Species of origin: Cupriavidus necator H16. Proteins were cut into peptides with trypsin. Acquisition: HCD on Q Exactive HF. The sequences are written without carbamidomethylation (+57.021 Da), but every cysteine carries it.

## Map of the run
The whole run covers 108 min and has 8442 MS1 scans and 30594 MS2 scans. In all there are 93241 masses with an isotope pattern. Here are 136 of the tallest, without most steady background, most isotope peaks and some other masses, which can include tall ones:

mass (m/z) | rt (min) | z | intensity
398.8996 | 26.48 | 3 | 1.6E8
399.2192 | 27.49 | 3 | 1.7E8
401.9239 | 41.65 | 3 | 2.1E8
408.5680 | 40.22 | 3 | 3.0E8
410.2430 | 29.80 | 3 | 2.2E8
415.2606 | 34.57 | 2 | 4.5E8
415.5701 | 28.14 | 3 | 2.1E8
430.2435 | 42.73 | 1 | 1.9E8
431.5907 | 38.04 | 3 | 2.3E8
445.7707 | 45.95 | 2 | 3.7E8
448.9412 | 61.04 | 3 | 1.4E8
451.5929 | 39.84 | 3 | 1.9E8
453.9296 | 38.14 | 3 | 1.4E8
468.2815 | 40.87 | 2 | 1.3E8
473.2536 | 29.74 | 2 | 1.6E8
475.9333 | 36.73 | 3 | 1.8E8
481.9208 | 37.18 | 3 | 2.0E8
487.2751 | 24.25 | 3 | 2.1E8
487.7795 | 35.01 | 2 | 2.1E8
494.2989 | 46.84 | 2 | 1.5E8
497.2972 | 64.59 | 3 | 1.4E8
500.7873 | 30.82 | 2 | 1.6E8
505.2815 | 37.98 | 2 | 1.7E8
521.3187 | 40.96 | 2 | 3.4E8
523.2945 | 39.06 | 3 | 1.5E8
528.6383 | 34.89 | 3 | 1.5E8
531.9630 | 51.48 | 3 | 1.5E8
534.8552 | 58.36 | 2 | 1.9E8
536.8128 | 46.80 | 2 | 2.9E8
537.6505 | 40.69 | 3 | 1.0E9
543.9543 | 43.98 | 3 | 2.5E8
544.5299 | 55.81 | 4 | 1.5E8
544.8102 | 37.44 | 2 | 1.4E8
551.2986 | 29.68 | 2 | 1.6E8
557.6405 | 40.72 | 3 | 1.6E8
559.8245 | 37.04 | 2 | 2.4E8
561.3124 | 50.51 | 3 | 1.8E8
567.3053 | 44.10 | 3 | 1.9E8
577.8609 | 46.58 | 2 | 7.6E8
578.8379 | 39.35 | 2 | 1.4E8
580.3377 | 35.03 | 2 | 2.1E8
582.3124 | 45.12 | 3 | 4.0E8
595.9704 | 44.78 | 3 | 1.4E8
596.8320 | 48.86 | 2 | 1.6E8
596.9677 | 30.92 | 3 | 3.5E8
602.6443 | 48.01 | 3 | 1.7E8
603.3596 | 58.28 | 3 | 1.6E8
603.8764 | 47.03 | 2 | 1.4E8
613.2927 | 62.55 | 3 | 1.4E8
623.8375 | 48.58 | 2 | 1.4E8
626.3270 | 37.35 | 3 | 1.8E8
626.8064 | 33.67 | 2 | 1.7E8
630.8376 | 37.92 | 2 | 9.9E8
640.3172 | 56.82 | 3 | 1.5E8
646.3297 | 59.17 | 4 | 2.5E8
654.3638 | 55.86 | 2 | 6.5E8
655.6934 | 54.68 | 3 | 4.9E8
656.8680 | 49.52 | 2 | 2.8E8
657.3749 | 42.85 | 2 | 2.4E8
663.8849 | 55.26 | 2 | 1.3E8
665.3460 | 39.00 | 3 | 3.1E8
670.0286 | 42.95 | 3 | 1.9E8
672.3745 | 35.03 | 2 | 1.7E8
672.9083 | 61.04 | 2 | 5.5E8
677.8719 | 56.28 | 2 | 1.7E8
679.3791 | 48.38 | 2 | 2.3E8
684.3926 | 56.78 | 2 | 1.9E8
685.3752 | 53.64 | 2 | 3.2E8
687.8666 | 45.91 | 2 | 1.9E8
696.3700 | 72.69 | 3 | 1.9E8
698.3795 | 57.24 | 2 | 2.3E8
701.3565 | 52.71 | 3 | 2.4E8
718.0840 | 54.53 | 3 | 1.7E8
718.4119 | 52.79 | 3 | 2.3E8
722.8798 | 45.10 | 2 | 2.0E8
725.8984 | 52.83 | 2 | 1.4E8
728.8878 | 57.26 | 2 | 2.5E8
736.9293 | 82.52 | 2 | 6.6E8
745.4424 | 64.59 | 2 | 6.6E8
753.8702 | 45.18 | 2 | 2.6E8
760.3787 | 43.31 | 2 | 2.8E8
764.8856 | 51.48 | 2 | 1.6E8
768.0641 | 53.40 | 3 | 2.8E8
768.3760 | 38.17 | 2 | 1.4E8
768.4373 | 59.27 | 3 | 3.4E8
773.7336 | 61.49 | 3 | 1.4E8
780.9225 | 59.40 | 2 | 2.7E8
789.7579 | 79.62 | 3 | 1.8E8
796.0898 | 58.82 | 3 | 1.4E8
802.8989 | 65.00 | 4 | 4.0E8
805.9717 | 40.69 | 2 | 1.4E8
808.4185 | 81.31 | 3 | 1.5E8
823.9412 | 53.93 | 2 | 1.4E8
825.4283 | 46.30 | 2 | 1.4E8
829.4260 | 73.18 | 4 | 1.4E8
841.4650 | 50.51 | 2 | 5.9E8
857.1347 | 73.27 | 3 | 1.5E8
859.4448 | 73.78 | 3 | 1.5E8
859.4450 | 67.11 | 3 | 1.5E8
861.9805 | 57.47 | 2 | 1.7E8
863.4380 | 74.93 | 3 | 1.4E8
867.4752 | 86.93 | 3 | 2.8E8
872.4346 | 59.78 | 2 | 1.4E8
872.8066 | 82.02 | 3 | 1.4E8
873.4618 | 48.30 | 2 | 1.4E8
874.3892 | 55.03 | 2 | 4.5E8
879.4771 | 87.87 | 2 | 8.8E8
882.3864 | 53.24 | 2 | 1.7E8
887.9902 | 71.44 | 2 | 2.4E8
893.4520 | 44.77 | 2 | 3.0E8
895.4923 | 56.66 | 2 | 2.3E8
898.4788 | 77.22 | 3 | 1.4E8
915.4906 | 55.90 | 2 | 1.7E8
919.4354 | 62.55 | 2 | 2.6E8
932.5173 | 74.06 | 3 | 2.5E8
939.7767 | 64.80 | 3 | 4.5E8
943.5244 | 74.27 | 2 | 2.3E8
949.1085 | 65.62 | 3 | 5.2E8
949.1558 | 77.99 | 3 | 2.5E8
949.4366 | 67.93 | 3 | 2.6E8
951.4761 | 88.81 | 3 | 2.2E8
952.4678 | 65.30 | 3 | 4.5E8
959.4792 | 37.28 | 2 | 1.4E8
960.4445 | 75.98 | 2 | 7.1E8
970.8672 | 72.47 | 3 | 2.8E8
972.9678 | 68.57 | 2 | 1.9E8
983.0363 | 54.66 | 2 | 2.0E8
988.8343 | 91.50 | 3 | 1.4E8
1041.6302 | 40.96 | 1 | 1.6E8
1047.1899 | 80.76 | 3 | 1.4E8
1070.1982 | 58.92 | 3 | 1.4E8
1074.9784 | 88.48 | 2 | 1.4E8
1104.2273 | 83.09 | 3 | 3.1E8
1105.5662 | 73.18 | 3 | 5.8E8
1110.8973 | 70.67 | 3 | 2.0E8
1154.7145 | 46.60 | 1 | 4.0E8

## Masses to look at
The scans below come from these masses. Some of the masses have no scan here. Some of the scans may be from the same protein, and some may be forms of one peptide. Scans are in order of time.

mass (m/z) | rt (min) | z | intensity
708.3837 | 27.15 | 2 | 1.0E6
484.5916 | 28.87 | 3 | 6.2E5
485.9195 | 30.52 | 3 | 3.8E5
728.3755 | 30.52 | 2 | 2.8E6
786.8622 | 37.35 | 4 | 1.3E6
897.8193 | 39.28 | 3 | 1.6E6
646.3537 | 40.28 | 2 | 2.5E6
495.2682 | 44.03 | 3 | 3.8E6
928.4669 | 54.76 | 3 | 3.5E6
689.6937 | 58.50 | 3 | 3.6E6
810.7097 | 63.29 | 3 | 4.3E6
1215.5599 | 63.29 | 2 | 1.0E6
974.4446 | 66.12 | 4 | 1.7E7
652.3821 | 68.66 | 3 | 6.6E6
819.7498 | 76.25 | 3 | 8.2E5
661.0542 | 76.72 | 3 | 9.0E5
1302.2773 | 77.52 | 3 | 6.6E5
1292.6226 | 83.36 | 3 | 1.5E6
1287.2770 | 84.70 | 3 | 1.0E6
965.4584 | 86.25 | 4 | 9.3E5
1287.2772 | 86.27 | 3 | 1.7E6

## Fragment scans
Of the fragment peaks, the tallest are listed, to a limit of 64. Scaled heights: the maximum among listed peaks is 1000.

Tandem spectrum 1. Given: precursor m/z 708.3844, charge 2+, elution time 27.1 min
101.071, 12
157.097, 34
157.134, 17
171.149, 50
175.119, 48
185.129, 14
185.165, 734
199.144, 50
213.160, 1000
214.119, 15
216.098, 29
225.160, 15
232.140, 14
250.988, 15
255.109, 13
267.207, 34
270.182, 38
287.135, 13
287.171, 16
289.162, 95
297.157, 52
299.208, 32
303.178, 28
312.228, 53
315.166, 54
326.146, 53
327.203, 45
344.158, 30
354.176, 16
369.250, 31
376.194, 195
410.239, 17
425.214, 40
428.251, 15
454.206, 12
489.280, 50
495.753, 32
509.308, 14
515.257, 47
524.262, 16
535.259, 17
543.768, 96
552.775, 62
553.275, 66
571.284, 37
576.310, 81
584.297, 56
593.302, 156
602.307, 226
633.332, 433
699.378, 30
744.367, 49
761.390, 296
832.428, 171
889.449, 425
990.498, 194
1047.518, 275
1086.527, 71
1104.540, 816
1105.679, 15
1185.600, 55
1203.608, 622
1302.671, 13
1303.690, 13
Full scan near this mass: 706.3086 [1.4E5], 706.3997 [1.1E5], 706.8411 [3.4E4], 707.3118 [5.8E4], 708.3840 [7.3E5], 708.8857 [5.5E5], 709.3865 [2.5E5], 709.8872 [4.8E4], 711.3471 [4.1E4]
Top candidate: IVVGGTGAQGSISGGR, 0.99
Peak assignments:
101.07: imm(Q)
157.10: int VG
171.15: int VV-28
175.12: y1
185.17: a2
199.14: int VV
213.16: b2
214.12: int VGG
216.10: int GGT
232.14: y2
287.14: int GTGA
289.16: y3
312.23: b3
315.17: int VGGT
344.16: int AQGS
369.25: b4
376.19: y4
489.28: y5
495.75: y11(2+)
509.31: b6-18
515.26: y12-18(2+)
524.26: y12(2+)
543.77: y13-18(2+)
552.78: y13(2+)
553.28: y13(2+) iso1
576.31: y6
593.30: y14-18(2+)
602.31: y14(2+)
633.33: y7
699.38: prec-18(2+)
744.37: y8-17
761.39: y8
832.43: y9
889.45: y10
990.50: y11
1047.52: y12
1086.53: y13-18
1104.54: y13
1185.60: y14-18
1203.61: y14
1302.67: y15

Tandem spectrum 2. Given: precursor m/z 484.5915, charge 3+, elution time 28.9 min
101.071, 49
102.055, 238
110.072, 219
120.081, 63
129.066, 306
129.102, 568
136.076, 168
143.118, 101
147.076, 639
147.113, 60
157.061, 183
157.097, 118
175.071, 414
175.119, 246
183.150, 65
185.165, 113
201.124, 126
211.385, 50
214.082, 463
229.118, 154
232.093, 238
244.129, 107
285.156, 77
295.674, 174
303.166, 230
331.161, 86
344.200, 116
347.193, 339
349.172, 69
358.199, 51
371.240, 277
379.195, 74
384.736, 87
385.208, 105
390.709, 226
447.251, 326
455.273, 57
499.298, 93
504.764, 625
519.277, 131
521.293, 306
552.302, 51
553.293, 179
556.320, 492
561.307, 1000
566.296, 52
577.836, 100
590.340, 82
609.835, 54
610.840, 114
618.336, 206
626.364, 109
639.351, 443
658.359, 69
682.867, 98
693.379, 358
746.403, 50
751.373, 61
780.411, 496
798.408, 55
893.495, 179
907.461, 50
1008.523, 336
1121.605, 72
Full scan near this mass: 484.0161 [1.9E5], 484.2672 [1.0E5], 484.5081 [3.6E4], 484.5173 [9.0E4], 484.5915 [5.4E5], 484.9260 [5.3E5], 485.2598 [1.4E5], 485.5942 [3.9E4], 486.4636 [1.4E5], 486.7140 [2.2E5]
Top candidate: SSGVIDLSHGQPVR, 0.99
Peak assignments:
101.07: imm(Q)
110.07: imm(H)
129.10: int GV-28
147.08: a2
157.06: b2-18
157.10: int GV
175.07: b2
175.12: y1
201.12: int LS
214.08: b3-18
229.12: int ID
232.09: b3
244.13: int SGV
303.17: a4
331.16: b4
347.19: y6(2+)
371.24: y3
385.21: int GVID
390.71: y7(2+)
447.25: y8(2+)
499.30: y4
504.76: y9(2+)
552.30: y10-18(2+)
556.32: y5
561.31: y10(2+)
610.84: y11(2+)
639.35: y12(2+)
682.87: y13(2+)
693.38: y6
780.41: y7
893.50: y8
1008.52: y9
1121.61: y10

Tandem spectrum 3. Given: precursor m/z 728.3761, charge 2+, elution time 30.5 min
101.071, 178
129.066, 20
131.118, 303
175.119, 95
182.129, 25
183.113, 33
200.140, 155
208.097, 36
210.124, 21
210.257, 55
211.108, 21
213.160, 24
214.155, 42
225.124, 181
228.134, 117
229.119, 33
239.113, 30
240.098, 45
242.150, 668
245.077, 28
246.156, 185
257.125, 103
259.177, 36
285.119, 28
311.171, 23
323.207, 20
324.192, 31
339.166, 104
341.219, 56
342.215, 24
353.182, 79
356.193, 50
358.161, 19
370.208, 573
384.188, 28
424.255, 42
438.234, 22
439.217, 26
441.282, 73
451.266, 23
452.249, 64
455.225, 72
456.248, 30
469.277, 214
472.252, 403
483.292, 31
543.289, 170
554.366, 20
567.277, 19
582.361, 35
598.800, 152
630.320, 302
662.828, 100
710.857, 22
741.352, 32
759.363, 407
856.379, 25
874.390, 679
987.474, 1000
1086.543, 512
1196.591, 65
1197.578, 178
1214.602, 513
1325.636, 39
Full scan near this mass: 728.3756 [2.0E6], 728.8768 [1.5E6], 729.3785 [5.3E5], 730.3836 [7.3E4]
Top candidate: LQQVLDESAPEAR, 0.99
Peak assignments:
101.07: imm(Q)
175.12: y1
200.14: int QV-28
213.16: int VL
214.16: a2
225.12: b2-17
228.13: int QV
229.12: int LD
242.15: b2
245.08: int DE
246.16: y2
257.13: int QQ
341.22: int QVL
342.22: a3
353.18: b3-17
356.19: int QQV
358.16: int LDE
370.21: b3
441.28: a4
451.27: b4-18
452.25: b4-17
455.23: y4-17
456.25: int QVLD
469.28: b4
472.25: y4
543.29: y5
554.37: a5
582.36: b5
598.80: y11-18(2+)
630.32: y6
662.83: y12-18(2+)
741.35: y7-18
759.36: y7
856.38: y8-18
874.39: y8
987.47: y9
1086.54: y10
1196.59: y11-18
1197.58: y11-17
1214.60: y11
1325.64: y12-17

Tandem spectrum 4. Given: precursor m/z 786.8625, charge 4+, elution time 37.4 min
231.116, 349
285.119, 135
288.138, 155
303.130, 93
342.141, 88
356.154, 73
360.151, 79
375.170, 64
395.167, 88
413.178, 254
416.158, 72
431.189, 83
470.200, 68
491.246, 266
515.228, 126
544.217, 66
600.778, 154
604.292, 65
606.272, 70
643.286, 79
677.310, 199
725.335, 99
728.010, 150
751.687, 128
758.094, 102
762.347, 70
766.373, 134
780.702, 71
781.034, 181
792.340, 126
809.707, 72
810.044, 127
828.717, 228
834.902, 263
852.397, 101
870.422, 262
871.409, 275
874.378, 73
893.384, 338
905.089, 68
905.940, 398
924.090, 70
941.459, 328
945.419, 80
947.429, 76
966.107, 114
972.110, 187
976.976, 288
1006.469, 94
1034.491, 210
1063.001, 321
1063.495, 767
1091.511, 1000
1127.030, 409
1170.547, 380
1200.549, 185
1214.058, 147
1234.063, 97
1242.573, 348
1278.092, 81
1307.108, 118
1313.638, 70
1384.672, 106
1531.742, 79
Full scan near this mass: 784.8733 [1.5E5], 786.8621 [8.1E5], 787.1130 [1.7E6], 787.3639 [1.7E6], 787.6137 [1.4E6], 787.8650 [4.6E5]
Top candidate: VMGSGTGAGSSAGGDAAAAHFALHGLTDADSQEK, 0.99
Peak assignments:
231.12: b2
288.14: b3
303.13: int GSGT
375.17: b4
491.25: y4
515.23: b6-18
600.78: y11(2+)
604.29: y17(3+)
606.27: y5
643.29: b8-18
677.31: y6
728.01: y22(3+)
751.69: y23(3+)
766.37: y14(2+)
780.70: y24(3+)
781.03: y24(3+) iso1
792.34: y7
809.71: y25(3+)
810.04: y25(3+) iso1
828.72: y26(3+)
834.90: y15(2+)
852.40: y27(3+)
870.42: y16(2+)
871.41: y28(3+)
874.38: b11-18
893.38: y8
905.09: y29(3+)
905.94: y17(2+)
924.09: y30(3+)
941.46: y18(2+)
972.11: y32(3+)
976.98: y19(2+)
1006.47: y9
1034.49: y20(2+)
1063.00: y21(2+)
1063.50: y10
1091.51: y22(2+)
1127.03: y23(2+)
1170.55: y24(2+)
1200.55: y11
1214.06: y25(2+)
1234.06: y26-17(2+)
1242.57: y26(2+)
1278.09: y27(2+)
1313.64: y12
1384.67: y13
1531.74: y14

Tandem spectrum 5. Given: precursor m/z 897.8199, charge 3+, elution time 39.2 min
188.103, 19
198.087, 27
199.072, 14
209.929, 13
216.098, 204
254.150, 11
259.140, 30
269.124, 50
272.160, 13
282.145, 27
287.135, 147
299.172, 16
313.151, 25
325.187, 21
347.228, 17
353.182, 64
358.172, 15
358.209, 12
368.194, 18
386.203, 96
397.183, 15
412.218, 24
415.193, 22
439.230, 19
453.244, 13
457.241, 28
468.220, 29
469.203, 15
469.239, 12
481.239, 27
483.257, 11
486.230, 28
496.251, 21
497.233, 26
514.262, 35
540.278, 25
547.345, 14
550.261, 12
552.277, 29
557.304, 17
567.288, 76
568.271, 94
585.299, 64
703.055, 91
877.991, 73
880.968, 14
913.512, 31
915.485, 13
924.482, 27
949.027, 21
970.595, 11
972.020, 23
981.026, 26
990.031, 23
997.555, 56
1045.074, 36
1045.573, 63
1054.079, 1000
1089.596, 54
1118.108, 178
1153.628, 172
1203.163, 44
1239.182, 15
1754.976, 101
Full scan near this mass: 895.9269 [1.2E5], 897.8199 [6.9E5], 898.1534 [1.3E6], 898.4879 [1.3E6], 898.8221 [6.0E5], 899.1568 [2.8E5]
Top candidate: NTAVAGAP(+15.99)PAAPTGSGAASRPNVLSLSIK, 0.40
Peak assignments:
188.10: a2
198.09: b2-18
199.07: b2-17
216.10: b2
254.15: int TAV-18
259.14: a3
269.12: b3-18
272.16: int TAV
282.15: int AP(+15.99)P
287.14: b3
299.17: int AVAG
313.15: int AGAP(+15.99)
347.23: y3
353.18: int AP(+15.99)PA
358.21: a4
368.19: b4-18
386.20: b4
439.23: b5-18
457.24: b5
496.25: b6-18
497.23: b6-17
514.26: b6
547.35: y5
557.30: a7
567.29: b7-18
568.27: b7-17
585.30: b7
877.99: y18(2+)
913.51: y19(2+)
949.03: y20(2+)
970.60: y9
997.56: y21(2+)
1045.07: y22-18(2+)
1045.57: y22-17(2+)
1054.08: y22(2+)
1089.60: y23(2+)
1118.11: y24(2+)
1153.63: y25(2+)
1203.16: y26(2+)
1754.98: y18

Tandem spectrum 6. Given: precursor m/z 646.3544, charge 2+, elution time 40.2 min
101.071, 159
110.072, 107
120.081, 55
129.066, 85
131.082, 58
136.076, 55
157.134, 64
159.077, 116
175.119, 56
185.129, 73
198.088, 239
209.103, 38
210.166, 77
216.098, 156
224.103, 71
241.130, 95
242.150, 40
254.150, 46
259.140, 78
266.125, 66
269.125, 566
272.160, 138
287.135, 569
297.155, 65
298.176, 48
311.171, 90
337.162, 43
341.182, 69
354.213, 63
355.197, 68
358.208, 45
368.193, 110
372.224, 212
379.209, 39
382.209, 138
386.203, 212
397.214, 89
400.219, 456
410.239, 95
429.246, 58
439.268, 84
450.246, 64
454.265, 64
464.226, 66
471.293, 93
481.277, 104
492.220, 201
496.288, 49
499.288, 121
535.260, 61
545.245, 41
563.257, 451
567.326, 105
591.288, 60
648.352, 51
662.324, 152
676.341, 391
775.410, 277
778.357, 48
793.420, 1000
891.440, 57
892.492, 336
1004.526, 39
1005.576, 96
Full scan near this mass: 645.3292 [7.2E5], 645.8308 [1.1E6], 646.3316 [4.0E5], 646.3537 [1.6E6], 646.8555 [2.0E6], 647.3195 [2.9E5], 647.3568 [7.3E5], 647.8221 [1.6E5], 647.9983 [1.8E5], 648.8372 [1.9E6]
Top candidate: GASAIVPEAGHAIV, 0.99
Peak assignments:
101.07: a2
110.07: imm(H)
129.07: b2
131.08: int AS-28
157.13: int AI-28
159.08: int AS
185.13: int AI
198.09: b3-18
209.10: int HA
216.10: b3
254.15: int SAI-18
259.14: a4
266.13: int AGH
269.13: b4-18
272.16: int SAI
287.14: b4
337.16: int AGHA
372.22: a5
379.21: int GHAI
382.21: b5-18
397.21: y8(2+)
400.22: b5
439.27: y4
471.29: a6
481.28: b6-18
492.22: int PEAGH
496.29: y5
499.29: b6
563.26: int PEAGHA
567.33: y6
775.41: y8-18
793.42: y8
892.49: y9
1005.58: y10

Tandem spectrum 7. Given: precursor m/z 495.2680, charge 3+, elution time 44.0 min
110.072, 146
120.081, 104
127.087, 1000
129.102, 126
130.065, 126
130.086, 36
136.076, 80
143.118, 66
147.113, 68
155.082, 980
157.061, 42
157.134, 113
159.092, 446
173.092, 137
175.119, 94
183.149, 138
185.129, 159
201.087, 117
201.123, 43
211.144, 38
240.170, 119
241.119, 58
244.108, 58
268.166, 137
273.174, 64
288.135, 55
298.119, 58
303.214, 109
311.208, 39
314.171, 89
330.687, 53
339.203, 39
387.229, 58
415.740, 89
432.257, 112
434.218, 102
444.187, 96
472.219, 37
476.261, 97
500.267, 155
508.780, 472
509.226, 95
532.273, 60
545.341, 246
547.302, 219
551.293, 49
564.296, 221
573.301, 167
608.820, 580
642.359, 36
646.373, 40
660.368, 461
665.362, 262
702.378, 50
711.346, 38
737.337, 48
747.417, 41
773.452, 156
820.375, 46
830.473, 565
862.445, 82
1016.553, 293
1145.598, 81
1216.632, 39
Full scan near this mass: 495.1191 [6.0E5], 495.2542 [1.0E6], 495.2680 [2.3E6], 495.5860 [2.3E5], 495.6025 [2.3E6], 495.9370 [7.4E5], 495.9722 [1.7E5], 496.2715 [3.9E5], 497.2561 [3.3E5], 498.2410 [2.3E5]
Top candidate: unidentified

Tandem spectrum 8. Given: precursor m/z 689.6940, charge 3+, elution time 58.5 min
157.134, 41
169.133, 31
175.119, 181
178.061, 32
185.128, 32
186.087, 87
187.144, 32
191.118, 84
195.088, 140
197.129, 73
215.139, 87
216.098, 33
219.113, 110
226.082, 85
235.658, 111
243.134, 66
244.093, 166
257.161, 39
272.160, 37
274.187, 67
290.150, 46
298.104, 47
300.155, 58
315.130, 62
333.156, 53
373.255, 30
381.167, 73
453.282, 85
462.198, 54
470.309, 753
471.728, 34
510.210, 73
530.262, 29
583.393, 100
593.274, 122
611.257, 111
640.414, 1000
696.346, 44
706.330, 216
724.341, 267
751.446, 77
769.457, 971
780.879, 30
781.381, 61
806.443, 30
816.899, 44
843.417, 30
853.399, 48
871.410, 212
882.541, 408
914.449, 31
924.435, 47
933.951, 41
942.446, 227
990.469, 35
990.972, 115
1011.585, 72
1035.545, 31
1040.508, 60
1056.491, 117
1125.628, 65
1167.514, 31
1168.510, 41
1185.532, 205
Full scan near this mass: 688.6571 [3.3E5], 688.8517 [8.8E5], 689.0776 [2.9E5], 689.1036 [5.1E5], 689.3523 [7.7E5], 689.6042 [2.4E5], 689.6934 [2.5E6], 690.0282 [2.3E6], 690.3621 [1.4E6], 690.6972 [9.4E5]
Top candidate: GHWETIFANELEGLPVVR, 0.99
Peak assignments:
169.13: int PV-28
175.12: y1
186.09: int AN
187.14: int TI-28
191.12: int FA-28
195.09: b2
197.13: int PV
215.14: int TI
216.10: int NE-28
219.11: int FA
226.08: int NE-18
235.66: y4(2+)
243.13: int EL
244.09: int NE
257.16: y2-17
274.19: y2
300.16: int LEG
315.13: int ANE
333.16: int FAN
373.26: y3
381.17: b3
453.28: y4-17
462.20: int FANE
470.31: y4
471.73: b8(2+)
510.21: b4
530.26: int WETI
583.39: y5
593.27: b10(2+)
611.26: b5
640.41: y6
696.35: a6
706.33: b6-18
724.34: b6
751.45: y7-18
769.46: y7
843.42: a7
853.40: b7-18
871.41: b7
882.54: y8
914.45: a8
924.44: b8-18
942.45: b8
1011.59: y9
1056.49: b9
1125.63: y10
1167.51: b10-18
1168.51: b10-17
1185.53: b10

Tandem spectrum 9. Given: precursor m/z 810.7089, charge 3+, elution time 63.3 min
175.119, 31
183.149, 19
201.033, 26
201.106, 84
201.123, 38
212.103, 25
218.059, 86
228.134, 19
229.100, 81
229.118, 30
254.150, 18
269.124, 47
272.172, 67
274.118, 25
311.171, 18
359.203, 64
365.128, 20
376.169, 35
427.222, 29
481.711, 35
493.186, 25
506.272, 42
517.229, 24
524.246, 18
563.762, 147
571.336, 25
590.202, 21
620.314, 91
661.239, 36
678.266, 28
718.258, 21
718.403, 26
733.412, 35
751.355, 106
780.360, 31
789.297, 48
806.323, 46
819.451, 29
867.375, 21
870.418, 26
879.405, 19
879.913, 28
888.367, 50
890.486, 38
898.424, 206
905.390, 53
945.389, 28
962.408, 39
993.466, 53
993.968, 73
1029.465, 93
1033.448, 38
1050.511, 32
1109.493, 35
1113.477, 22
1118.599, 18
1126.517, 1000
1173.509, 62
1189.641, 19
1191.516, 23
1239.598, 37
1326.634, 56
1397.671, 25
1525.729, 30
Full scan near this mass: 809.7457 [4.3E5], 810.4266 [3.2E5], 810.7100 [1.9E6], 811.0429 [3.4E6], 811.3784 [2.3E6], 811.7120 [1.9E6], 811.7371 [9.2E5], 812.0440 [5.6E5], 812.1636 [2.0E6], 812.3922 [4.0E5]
Top candidate: GCFGANAGAVGAASLPMFMNFSPR, 0.99
Peak assignments:
175.12: y1
201.11: int PM-28
201.12: int SL
218.06: b2
228.13: int GAV
229.10: int PM
272.17: y2
359.20: y3
365.13: b3
376.17: int PMF
493.19: b5
506.27: y4
563.76: y9(2+)
590.20: b6-17
620.31: y5
661.24: b7-17
678.27: b7
718.26: b8-17
751.36: y6
789.30: b9-17
806.32: b9
888.37: b10-17
898.42: y7
905.39: b10
945.39: b11-17
962.41: b11
1029.47: y8
1033.45: b12
1109.49: y9-17
1126.52: y9
1173.51: b14-18
1191.52: b14
1239.60: y10
1326.63: y11
1397.67: y12
1525.73: y14

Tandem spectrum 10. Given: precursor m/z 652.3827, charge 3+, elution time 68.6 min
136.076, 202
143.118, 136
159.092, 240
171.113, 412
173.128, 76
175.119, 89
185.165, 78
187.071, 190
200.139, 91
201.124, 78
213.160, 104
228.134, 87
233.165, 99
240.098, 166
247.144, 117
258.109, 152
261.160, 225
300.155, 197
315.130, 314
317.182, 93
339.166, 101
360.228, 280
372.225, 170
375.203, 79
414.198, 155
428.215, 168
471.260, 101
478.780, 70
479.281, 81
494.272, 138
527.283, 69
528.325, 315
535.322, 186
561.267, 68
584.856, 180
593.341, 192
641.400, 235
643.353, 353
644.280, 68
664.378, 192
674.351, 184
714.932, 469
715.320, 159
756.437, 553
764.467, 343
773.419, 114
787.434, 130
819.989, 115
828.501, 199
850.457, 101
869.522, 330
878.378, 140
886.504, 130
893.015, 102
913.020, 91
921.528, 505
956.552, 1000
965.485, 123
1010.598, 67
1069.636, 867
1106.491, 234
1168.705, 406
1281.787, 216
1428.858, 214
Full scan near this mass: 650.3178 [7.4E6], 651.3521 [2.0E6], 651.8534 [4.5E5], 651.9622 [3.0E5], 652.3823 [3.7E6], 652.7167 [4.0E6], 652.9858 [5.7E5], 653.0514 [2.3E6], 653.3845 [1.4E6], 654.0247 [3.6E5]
Top candidate: LGEQVFLVLSLLDRPQK, 0.99
Peak assignments:
143.12: a2
171.11: b2
173.13: int LS-28
185.17: int LV-28
187.07: int GE
200.14: int QV-28
201.12: int LS
213.16: int LV
228.13: int QV
233.17: int FL-28
240.10: int EQ-18
247.14: int VF
258.11: int EQ
261.16: int FL
300.16: b3
315.13: int GEQ
360.23: int VFL
372.23: y3
375.20: int QVF
414.20: int GEQV
428.22: b4
478.78: y8(2+)
479.28: y8(2+) iso1
527.28: b5
528.33: y4
535.32: y9(2+)
584.86: y10(2+)
641.40: y11(2+)
643.35: y5
674.35: b6
714.93: y12(2+)
756.44: y6
764.47: y13(2+)
787.43: b7
819.99: y14-17(2+)
828.50: y14(2+)
869.52: y7
886.50: b8
893.02: y15(2+)
913.02: y16-17(2+)
921.53: y16(2+)
956.55: y8
1069.64: y9
1168.71: y10
1281.79: y11
1428.86: y12

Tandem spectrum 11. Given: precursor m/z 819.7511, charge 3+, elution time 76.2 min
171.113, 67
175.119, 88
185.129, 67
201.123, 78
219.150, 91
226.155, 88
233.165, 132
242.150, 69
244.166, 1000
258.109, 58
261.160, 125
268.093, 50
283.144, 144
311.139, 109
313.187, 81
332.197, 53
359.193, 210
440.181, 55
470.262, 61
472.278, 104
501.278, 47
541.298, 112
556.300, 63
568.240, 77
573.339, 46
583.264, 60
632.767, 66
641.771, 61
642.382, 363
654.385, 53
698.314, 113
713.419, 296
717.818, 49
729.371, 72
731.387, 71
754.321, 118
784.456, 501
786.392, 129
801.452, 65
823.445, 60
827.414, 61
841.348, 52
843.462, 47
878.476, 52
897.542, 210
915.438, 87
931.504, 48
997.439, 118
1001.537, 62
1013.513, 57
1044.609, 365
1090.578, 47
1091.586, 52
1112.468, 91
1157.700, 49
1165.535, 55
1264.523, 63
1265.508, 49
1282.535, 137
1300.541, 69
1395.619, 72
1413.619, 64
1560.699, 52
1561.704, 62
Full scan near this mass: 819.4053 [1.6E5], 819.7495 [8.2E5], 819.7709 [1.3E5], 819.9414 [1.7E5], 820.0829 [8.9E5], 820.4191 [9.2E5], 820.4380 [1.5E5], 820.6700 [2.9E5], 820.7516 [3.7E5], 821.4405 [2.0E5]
Top candidate: YFEQWSGVDSTIFIAAGILDPK, 0.99
Peak assignments:
171.11: int GI
185.13: int IA
226.16: y2-18
233.17: int IF-28
242.15: int AGI
244.17: y2
258.11: int EQ
261.16: int IF
283.14: a2
311.14: b2
313.19: int IAAG
332.20: int FIA
359.19: y3
440.18: b3
472.28: y4
568.24: b4
642.38: y6
713.42: y7
754.32: b5
784.46: y8
841.35: b6
843.46: y17-18(2+)
897.54: y9
997.44: b8
1044.61: y10
1112.47: b9
1157.70: y11
1282.54: b11-18
1300.54: b11
1395.62: b12-18
1560.70: b13
1561.70: b13 iso1

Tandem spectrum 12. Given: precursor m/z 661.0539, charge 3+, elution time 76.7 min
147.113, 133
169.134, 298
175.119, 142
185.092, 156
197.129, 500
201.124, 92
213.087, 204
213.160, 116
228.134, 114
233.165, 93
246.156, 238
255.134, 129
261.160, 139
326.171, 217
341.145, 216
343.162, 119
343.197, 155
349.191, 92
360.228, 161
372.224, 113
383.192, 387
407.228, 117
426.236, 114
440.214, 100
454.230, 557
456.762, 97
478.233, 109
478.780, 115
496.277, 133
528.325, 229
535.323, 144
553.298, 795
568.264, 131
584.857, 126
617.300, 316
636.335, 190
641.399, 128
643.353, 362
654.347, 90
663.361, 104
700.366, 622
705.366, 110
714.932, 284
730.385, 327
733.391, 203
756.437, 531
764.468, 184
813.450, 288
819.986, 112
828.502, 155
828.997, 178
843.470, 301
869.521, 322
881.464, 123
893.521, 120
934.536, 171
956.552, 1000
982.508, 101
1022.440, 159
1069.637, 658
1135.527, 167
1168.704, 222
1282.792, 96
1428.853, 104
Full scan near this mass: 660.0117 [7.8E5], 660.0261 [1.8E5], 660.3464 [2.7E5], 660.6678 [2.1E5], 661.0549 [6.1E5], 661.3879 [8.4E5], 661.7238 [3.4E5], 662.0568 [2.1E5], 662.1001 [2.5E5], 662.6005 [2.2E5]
Relative to scan 10, this peptide measures about 26.01 Da heavier. The peaks in common include that scan's y9(2+), y10, y10(2+), y11(2+), y12, y12(2+), y13(2+) and y14(2+). Shifted by that mass: scan 10's b2 to 197.13, b3 to 326.17, b4 to 454.23, b5 to 553.30, b6 to 700.37.
Top candidate: (+26.02)-LGEQVFLVLSLLDRPQK, 0.85
Peak assignments:
147.11: y1
169.13: a2
197.13: b2
201.12: int LS
213.16: int LV
228.13: int QV
233.17: int FL-28
261.16: int FL
326.17: b3
360.23: int VFL
372.22: y3
426.24: a4
454.23: b4
478.78: y8(2+)
528.33: y4
535.32: y9(2+)
553.30: b5
584.86: y10(2+)
641.40: y11(2+)
643.35: y5
700.37: b6
714.93: y12(2+)
756.44: y6
764.47: y13(2+)
813.45: b7
819.99: y14-17(2+)
828.50: y14(2+)
829.00: y14(2+) iso1
869.52: y7
956.55: y8
1069.64: y9
1168.70: y10
1428.85: y12

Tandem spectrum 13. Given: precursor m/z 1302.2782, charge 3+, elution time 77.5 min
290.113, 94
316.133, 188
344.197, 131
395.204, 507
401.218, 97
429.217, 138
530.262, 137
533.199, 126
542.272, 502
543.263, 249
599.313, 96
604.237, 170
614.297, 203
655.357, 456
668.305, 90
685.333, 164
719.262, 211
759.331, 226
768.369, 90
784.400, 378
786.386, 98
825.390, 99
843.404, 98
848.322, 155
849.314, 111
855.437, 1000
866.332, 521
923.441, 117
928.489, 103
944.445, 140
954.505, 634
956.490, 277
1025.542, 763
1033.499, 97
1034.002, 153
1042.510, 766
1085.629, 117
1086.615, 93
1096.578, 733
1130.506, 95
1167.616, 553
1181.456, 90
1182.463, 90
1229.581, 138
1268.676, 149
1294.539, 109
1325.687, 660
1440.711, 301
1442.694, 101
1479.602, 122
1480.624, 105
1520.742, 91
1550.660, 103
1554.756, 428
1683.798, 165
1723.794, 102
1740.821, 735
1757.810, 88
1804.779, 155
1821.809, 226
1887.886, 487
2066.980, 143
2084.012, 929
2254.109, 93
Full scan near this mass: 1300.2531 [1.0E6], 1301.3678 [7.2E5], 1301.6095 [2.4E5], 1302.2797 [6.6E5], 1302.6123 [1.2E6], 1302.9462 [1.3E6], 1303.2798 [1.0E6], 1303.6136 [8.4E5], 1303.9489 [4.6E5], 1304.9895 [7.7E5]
Top candidate: AW(+31.99)DQADFPAM(+15.99)LNAATGLPVFGENDGTAAAVAELFYGR, 0.85
Peak assignments:
290.11: b2
316.13: int PAM(+15.99)
344.20: int PVF
395.20: y3
401.22: int PVFG
429.22: int PAM(+15.99)L
530.26: int PVFGE
533.20: b4
542.27: y4
543.26: int PAM(+15.99)LN
604.24: b5
614.30: int PAM(+15.99)LNA
655.36: y5
719.26: b6
784.40: y6
848.32: b7-18
855.44: y7
866.33: b7
944.45: y18(2+)
954.51: y8
1025.54: y9
1033.50: y20-18(2+)
1034.00: y20-17(2+)
1042.51: y20(2+)
1096.58: y10
1167.62: y11
1181.46: b10
1182.46: b10 iso1
1294.54: b11
1325.69: y13
1440.71: y14
1550.66: b14
1554.76: y15
1683.80: y16
1723.79: y17-17
1740.82: y17
1757.81: b17-64
1804.78: b17-17
1821.81: b17
1887.89: y18
2066.98: y20-17
2084.01: y20
2254.11: y22

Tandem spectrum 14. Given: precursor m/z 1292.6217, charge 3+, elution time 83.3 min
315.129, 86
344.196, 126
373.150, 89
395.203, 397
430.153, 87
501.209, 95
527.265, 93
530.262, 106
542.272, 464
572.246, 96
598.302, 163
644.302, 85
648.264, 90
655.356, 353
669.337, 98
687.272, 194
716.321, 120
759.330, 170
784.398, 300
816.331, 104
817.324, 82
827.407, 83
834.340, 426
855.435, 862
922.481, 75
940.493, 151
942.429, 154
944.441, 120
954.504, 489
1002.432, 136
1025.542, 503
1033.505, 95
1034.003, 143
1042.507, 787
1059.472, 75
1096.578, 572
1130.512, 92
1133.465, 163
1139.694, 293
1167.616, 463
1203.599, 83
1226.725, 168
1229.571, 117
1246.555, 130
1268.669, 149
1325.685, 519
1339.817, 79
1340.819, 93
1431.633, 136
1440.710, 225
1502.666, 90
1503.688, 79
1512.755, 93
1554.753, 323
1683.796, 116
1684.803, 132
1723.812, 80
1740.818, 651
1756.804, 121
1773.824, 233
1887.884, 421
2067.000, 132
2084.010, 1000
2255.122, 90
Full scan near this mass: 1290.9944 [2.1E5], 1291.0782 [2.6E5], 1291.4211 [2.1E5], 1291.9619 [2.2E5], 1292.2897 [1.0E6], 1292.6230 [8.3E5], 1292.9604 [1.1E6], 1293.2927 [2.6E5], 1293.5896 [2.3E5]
Top candidate: AWDQADFPAMLNAATGLP(+15.99)VFGENDGTAAAVAELFYGR as its M+3 isotope, 0.95
Peak assignments:
315.13: int DQA
373.15: b3
395.20: y3
430.15: int DQAD
501.21: b4
527.27: int PAMLN
542.27: y4
572.25: b5
598.30: int PAMLNA
655.36: y5
687.27: b6
784.40: y6
816.33: b7-18
834.34: b7
855.44: y7
944.44: y18(2+)
954.50: y8
1002.43: b9
1025.54: y9
1096.58: y10
1133.47: b10
1167.62: y11
1246.56: b11
1268.67: y12
1325.69: y13
1431.63: b13
1440.71: y14
1502.67: b14
1554.75: y15
1683.80: y16
1684.80: y16 iso1
1740.82: y17
1756.80: b17-17
1773.82: b17
1887.88: y18

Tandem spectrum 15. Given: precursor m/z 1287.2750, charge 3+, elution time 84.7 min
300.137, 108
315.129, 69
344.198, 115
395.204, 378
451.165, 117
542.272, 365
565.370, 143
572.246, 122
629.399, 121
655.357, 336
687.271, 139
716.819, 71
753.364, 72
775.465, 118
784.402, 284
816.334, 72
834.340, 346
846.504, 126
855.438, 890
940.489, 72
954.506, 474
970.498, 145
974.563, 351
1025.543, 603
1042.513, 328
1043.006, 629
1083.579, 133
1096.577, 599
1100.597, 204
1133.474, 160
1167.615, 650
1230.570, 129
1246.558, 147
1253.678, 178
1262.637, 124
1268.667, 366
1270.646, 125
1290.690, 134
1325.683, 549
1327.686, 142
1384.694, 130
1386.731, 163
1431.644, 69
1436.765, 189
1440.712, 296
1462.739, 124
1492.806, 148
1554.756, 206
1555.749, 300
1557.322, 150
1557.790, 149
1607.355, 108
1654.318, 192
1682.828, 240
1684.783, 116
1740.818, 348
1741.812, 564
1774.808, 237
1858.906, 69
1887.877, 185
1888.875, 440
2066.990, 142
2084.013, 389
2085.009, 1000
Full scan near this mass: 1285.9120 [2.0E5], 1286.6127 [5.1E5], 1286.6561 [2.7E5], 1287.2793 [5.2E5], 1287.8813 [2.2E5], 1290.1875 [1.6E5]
Top candidate: AWDQADFPAMLNAATGLPVFGEN(+0.98)DGTAAAVAELFYGR as its M+2 isotope, 0.75; or AWDQADFPAMLN(+0.98)AATGLPVFGENDGTAAAVAELFYGR as its M+2 isotope, 0.15
Peak assignments (top candidate):
300.14: int PAM
315.13: int DQA
344.20: int PVF
395.20: y3
542.27: y4
572.25: b5
655.36: y5
687.27: b6
784.40: y6
816.33: b7-18
834.34: b7
855.44: y7
954.51: y8
1025.54: y9
1043.01: y20(2+)
1096.58: y10
1133.47: b10
1167.62: y11
1246.56: b11
1268.67: y12
1325.68: y13
1431.64: b13
1440.71: y14
1555.75: y15
1684.78: y16
1741.81: y17
1888.88: y18
2066.99: y20-18
2085.01: y20

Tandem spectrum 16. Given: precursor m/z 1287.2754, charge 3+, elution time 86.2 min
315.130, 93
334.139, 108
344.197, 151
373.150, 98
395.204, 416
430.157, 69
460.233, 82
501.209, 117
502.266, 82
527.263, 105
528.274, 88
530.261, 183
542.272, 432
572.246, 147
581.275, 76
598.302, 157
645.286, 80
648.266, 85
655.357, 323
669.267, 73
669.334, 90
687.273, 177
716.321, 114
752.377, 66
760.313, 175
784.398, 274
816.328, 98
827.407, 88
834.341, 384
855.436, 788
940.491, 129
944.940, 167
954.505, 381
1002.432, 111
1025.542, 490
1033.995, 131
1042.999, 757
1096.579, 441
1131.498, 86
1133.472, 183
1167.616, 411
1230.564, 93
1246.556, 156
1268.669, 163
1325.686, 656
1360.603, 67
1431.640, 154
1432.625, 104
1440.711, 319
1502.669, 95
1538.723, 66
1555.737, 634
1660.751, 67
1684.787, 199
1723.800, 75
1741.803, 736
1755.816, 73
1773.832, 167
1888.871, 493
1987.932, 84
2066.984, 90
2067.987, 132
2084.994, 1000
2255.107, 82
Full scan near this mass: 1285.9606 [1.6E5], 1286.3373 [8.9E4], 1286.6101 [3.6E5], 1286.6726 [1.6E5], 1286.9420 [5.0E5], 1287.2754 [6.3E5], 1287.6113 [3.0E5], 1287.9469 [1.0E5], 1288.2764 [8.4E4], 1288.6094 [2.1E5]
Top candidate: AWDQADFPAMLNAATGLPVFGEN(+0.98)DGTAAAVAELFYGR as its M+2 isotope, 0.90
Peak assignments:
315.13: int DQA
334.14: int ADF
344.20: int PVF
373.15: b3
395.20: y3
430.16: int DQAD
501.21: b4
527.26: int PAMLN
530.26: int PVFGE
542.27: y4
572.25: b5
598.30: int PAMLNA
645.29: int PVFGEN(+0.98)
655.36: y5
669.27: b6-18
687.27: b6
784.40: y6
816.33: b7-18
834.34: b7
855.44: y7
944.94: y18(2+)
954.51: y8
1002.43: b9
1025.54: y9
1034.00: y20-18(2+)
1043.00: y20(2+)
1096.58: y10
1133.47: b10
1167.62: y11
1246.56: b11
1268.67: y12
1325.69: y13
1360.60: b12
1431.64: b13
1440.71: y14
1502.67: b14
1538.72: y15-17
1555.74: y15
1660.75: b16
1684.79: y16
1723.80: y17-18
1741.80: y17
1755.82: b17-18
1773.83: b17
1888.87: y18
1987.93: y19
2066.98: y20-18
2067.99: y20-18 iso1
2084.99: y20
2255.11: y22

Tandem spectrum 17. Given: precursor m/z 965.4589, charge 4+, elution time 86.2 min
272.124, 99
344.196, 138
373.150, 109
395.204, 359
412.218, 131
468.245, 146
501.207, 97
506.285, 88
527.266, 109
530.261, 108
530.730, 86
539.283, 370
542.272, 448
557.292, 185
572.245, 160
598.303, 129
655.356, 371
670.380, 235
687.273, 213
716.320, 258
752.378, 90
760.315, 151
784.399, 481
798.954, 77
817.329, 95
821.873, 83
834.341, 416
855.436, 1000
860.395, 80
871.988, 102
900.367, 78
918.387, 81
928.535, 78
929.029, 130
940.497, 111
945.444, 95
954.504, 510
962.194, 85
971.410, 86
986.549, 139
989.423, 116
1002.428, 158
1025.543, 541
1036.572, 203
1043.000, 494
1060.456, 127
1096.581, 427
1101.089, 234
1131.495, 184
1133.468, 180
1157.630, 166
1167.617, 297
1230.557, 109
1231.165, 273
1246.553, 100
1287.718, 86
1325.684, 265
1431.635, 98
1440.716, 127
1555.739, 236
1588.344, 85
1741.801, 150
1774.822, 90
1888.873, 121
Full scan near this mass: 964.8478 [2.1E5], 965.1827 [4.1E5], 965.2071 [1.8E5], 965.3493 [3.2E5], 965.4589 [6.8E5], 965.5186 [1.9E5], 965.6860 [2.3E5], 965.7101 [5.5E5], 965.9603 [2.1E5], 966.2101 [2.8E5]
Top candidate: AWDQADFPAMLNAATGLPVFGEN(+0.98)DGTAAAVAELFYGR as its M+1 isotope, 0.90
Peak assignments:
344.20: int PVF
373.15: b3
395.20: y3
501.21: b4
527.27: int PAMLN
530.26: int PVFGE
542.27: y4
572.25: b5
598.30: int PAMLNA
655.36: y5
687.27: b6
784.40: y6
834.34: b7
855.44: y7
954.50: y8
1002.43: b9
1025.54: y9
1043.00: y20(2+)
1096.58: y10
1133.47: b10
1167.62: y11
1246.55: b11
1325.68: y13
1431.64: b13
1440.72: y14
1555.74: y15
1741.80: y17
1888.87: y18

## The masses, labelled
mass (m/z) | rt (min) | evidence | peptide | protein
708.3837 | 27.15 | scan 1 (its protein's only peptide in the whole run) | IVVGGTGAQGSISGGR | DUF342 domain-containing protein (Q0KCY4) (rests on one peptide)
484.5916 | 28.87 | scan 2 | SSGVIDLSHGQPVR | NAD(P)-dependent oxidoreductase (Q0K7Q0)
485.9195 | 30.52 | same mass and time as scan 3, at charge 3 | LQQVLDESAPEAR | frcR
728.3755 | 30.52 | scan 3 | LQQVLDESAPEAR | frcR
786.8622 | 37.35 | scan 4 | VMGSGTGAGSSAGGDAAAAHFALHGLTDADSQEK | MBL fold metallo-hydrolase (Q0KFA5)
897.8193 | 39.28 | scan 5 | NTAVAGAP(+15.99)PAAPTGSGAASRPNVLSLSIK (only a guess) | pilZ, if the peptide is right
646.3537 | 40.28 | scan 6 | GASAIVPEAGHAIV | frcR
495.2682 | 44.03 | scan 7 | unknown | -
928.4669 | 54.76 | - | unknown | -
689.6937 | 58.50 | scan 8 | GHWETIFANELEGLPVVR | MBL fold metallo-hydrolase (Q0KFA5)
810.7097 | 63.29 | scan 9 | GCFGANAGAVGAASLPMFMNFSPR | frcR
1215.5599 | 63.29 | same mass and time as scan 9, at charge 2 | GCFGANAGAVGAASLPMFMNFSPR | frcR
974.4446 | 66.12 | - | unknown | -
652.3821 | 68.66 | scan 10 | LGEQVFLVLSLLDRPQK | pilZ
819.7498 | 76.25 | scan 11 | YFEQWSGVDSTIFIAAGILDPK | NAD(P)-dependent oxidoreductase (Q0K7Q0)
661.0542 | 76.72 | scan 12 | (+26.02)-LGEQVFLVLSLLDRPQK | pilZ
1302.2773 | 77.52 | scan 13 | AW(+31.99)DQADFPAM(+15.99)LNAATGLPVFGENDGTAAAVAELFYGR | frcR
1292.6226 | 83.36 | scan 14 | AWDQADFPAMLNAATGLP(+15.99)VFGENDGTAAAVAELFYGR as its M+3 isotope | frcR
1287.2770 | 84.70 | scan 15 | AWDQADFPAMLNAATGLPVFGEN(+0.98)DGTAAAVAELFYGR as its M+2 isotope (uncertain) | frcR
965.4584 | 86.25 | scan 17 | AWDQADFPAMLNAATGLPVFGEN(+0.98)DGTAAAVAELFYGR as its M+1 isotope | frcR
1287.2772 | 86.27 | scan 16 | AWDQADFPAMLNAATGLPVFGEN(+0.98)DGTAAAVAELFYGR as its M+2 isotope | frcR

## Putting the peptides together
- Scans 2 and 11: 2 peptides of NAD(P)-dependent oxidoreductase (H16_A2895, Q0K7Q0). These scans cover residues 47-68 and 193-206 of its 273 residues.
- Scans 3, 6, 9, 13, 14, 15, 16 and 17: 4 peptides of ROK family protein (frcR, Q0K140). These scans cover residues 180-216, 360-372, 380-403 and 409-422 of its 422 residues.
- Scans 4 and 8: 2 peptides of MBL fold metallo-hydrolase (H16_A0164, Q0KFA5). These scans cover residues 72-89 and 126-159 of its 358 residues.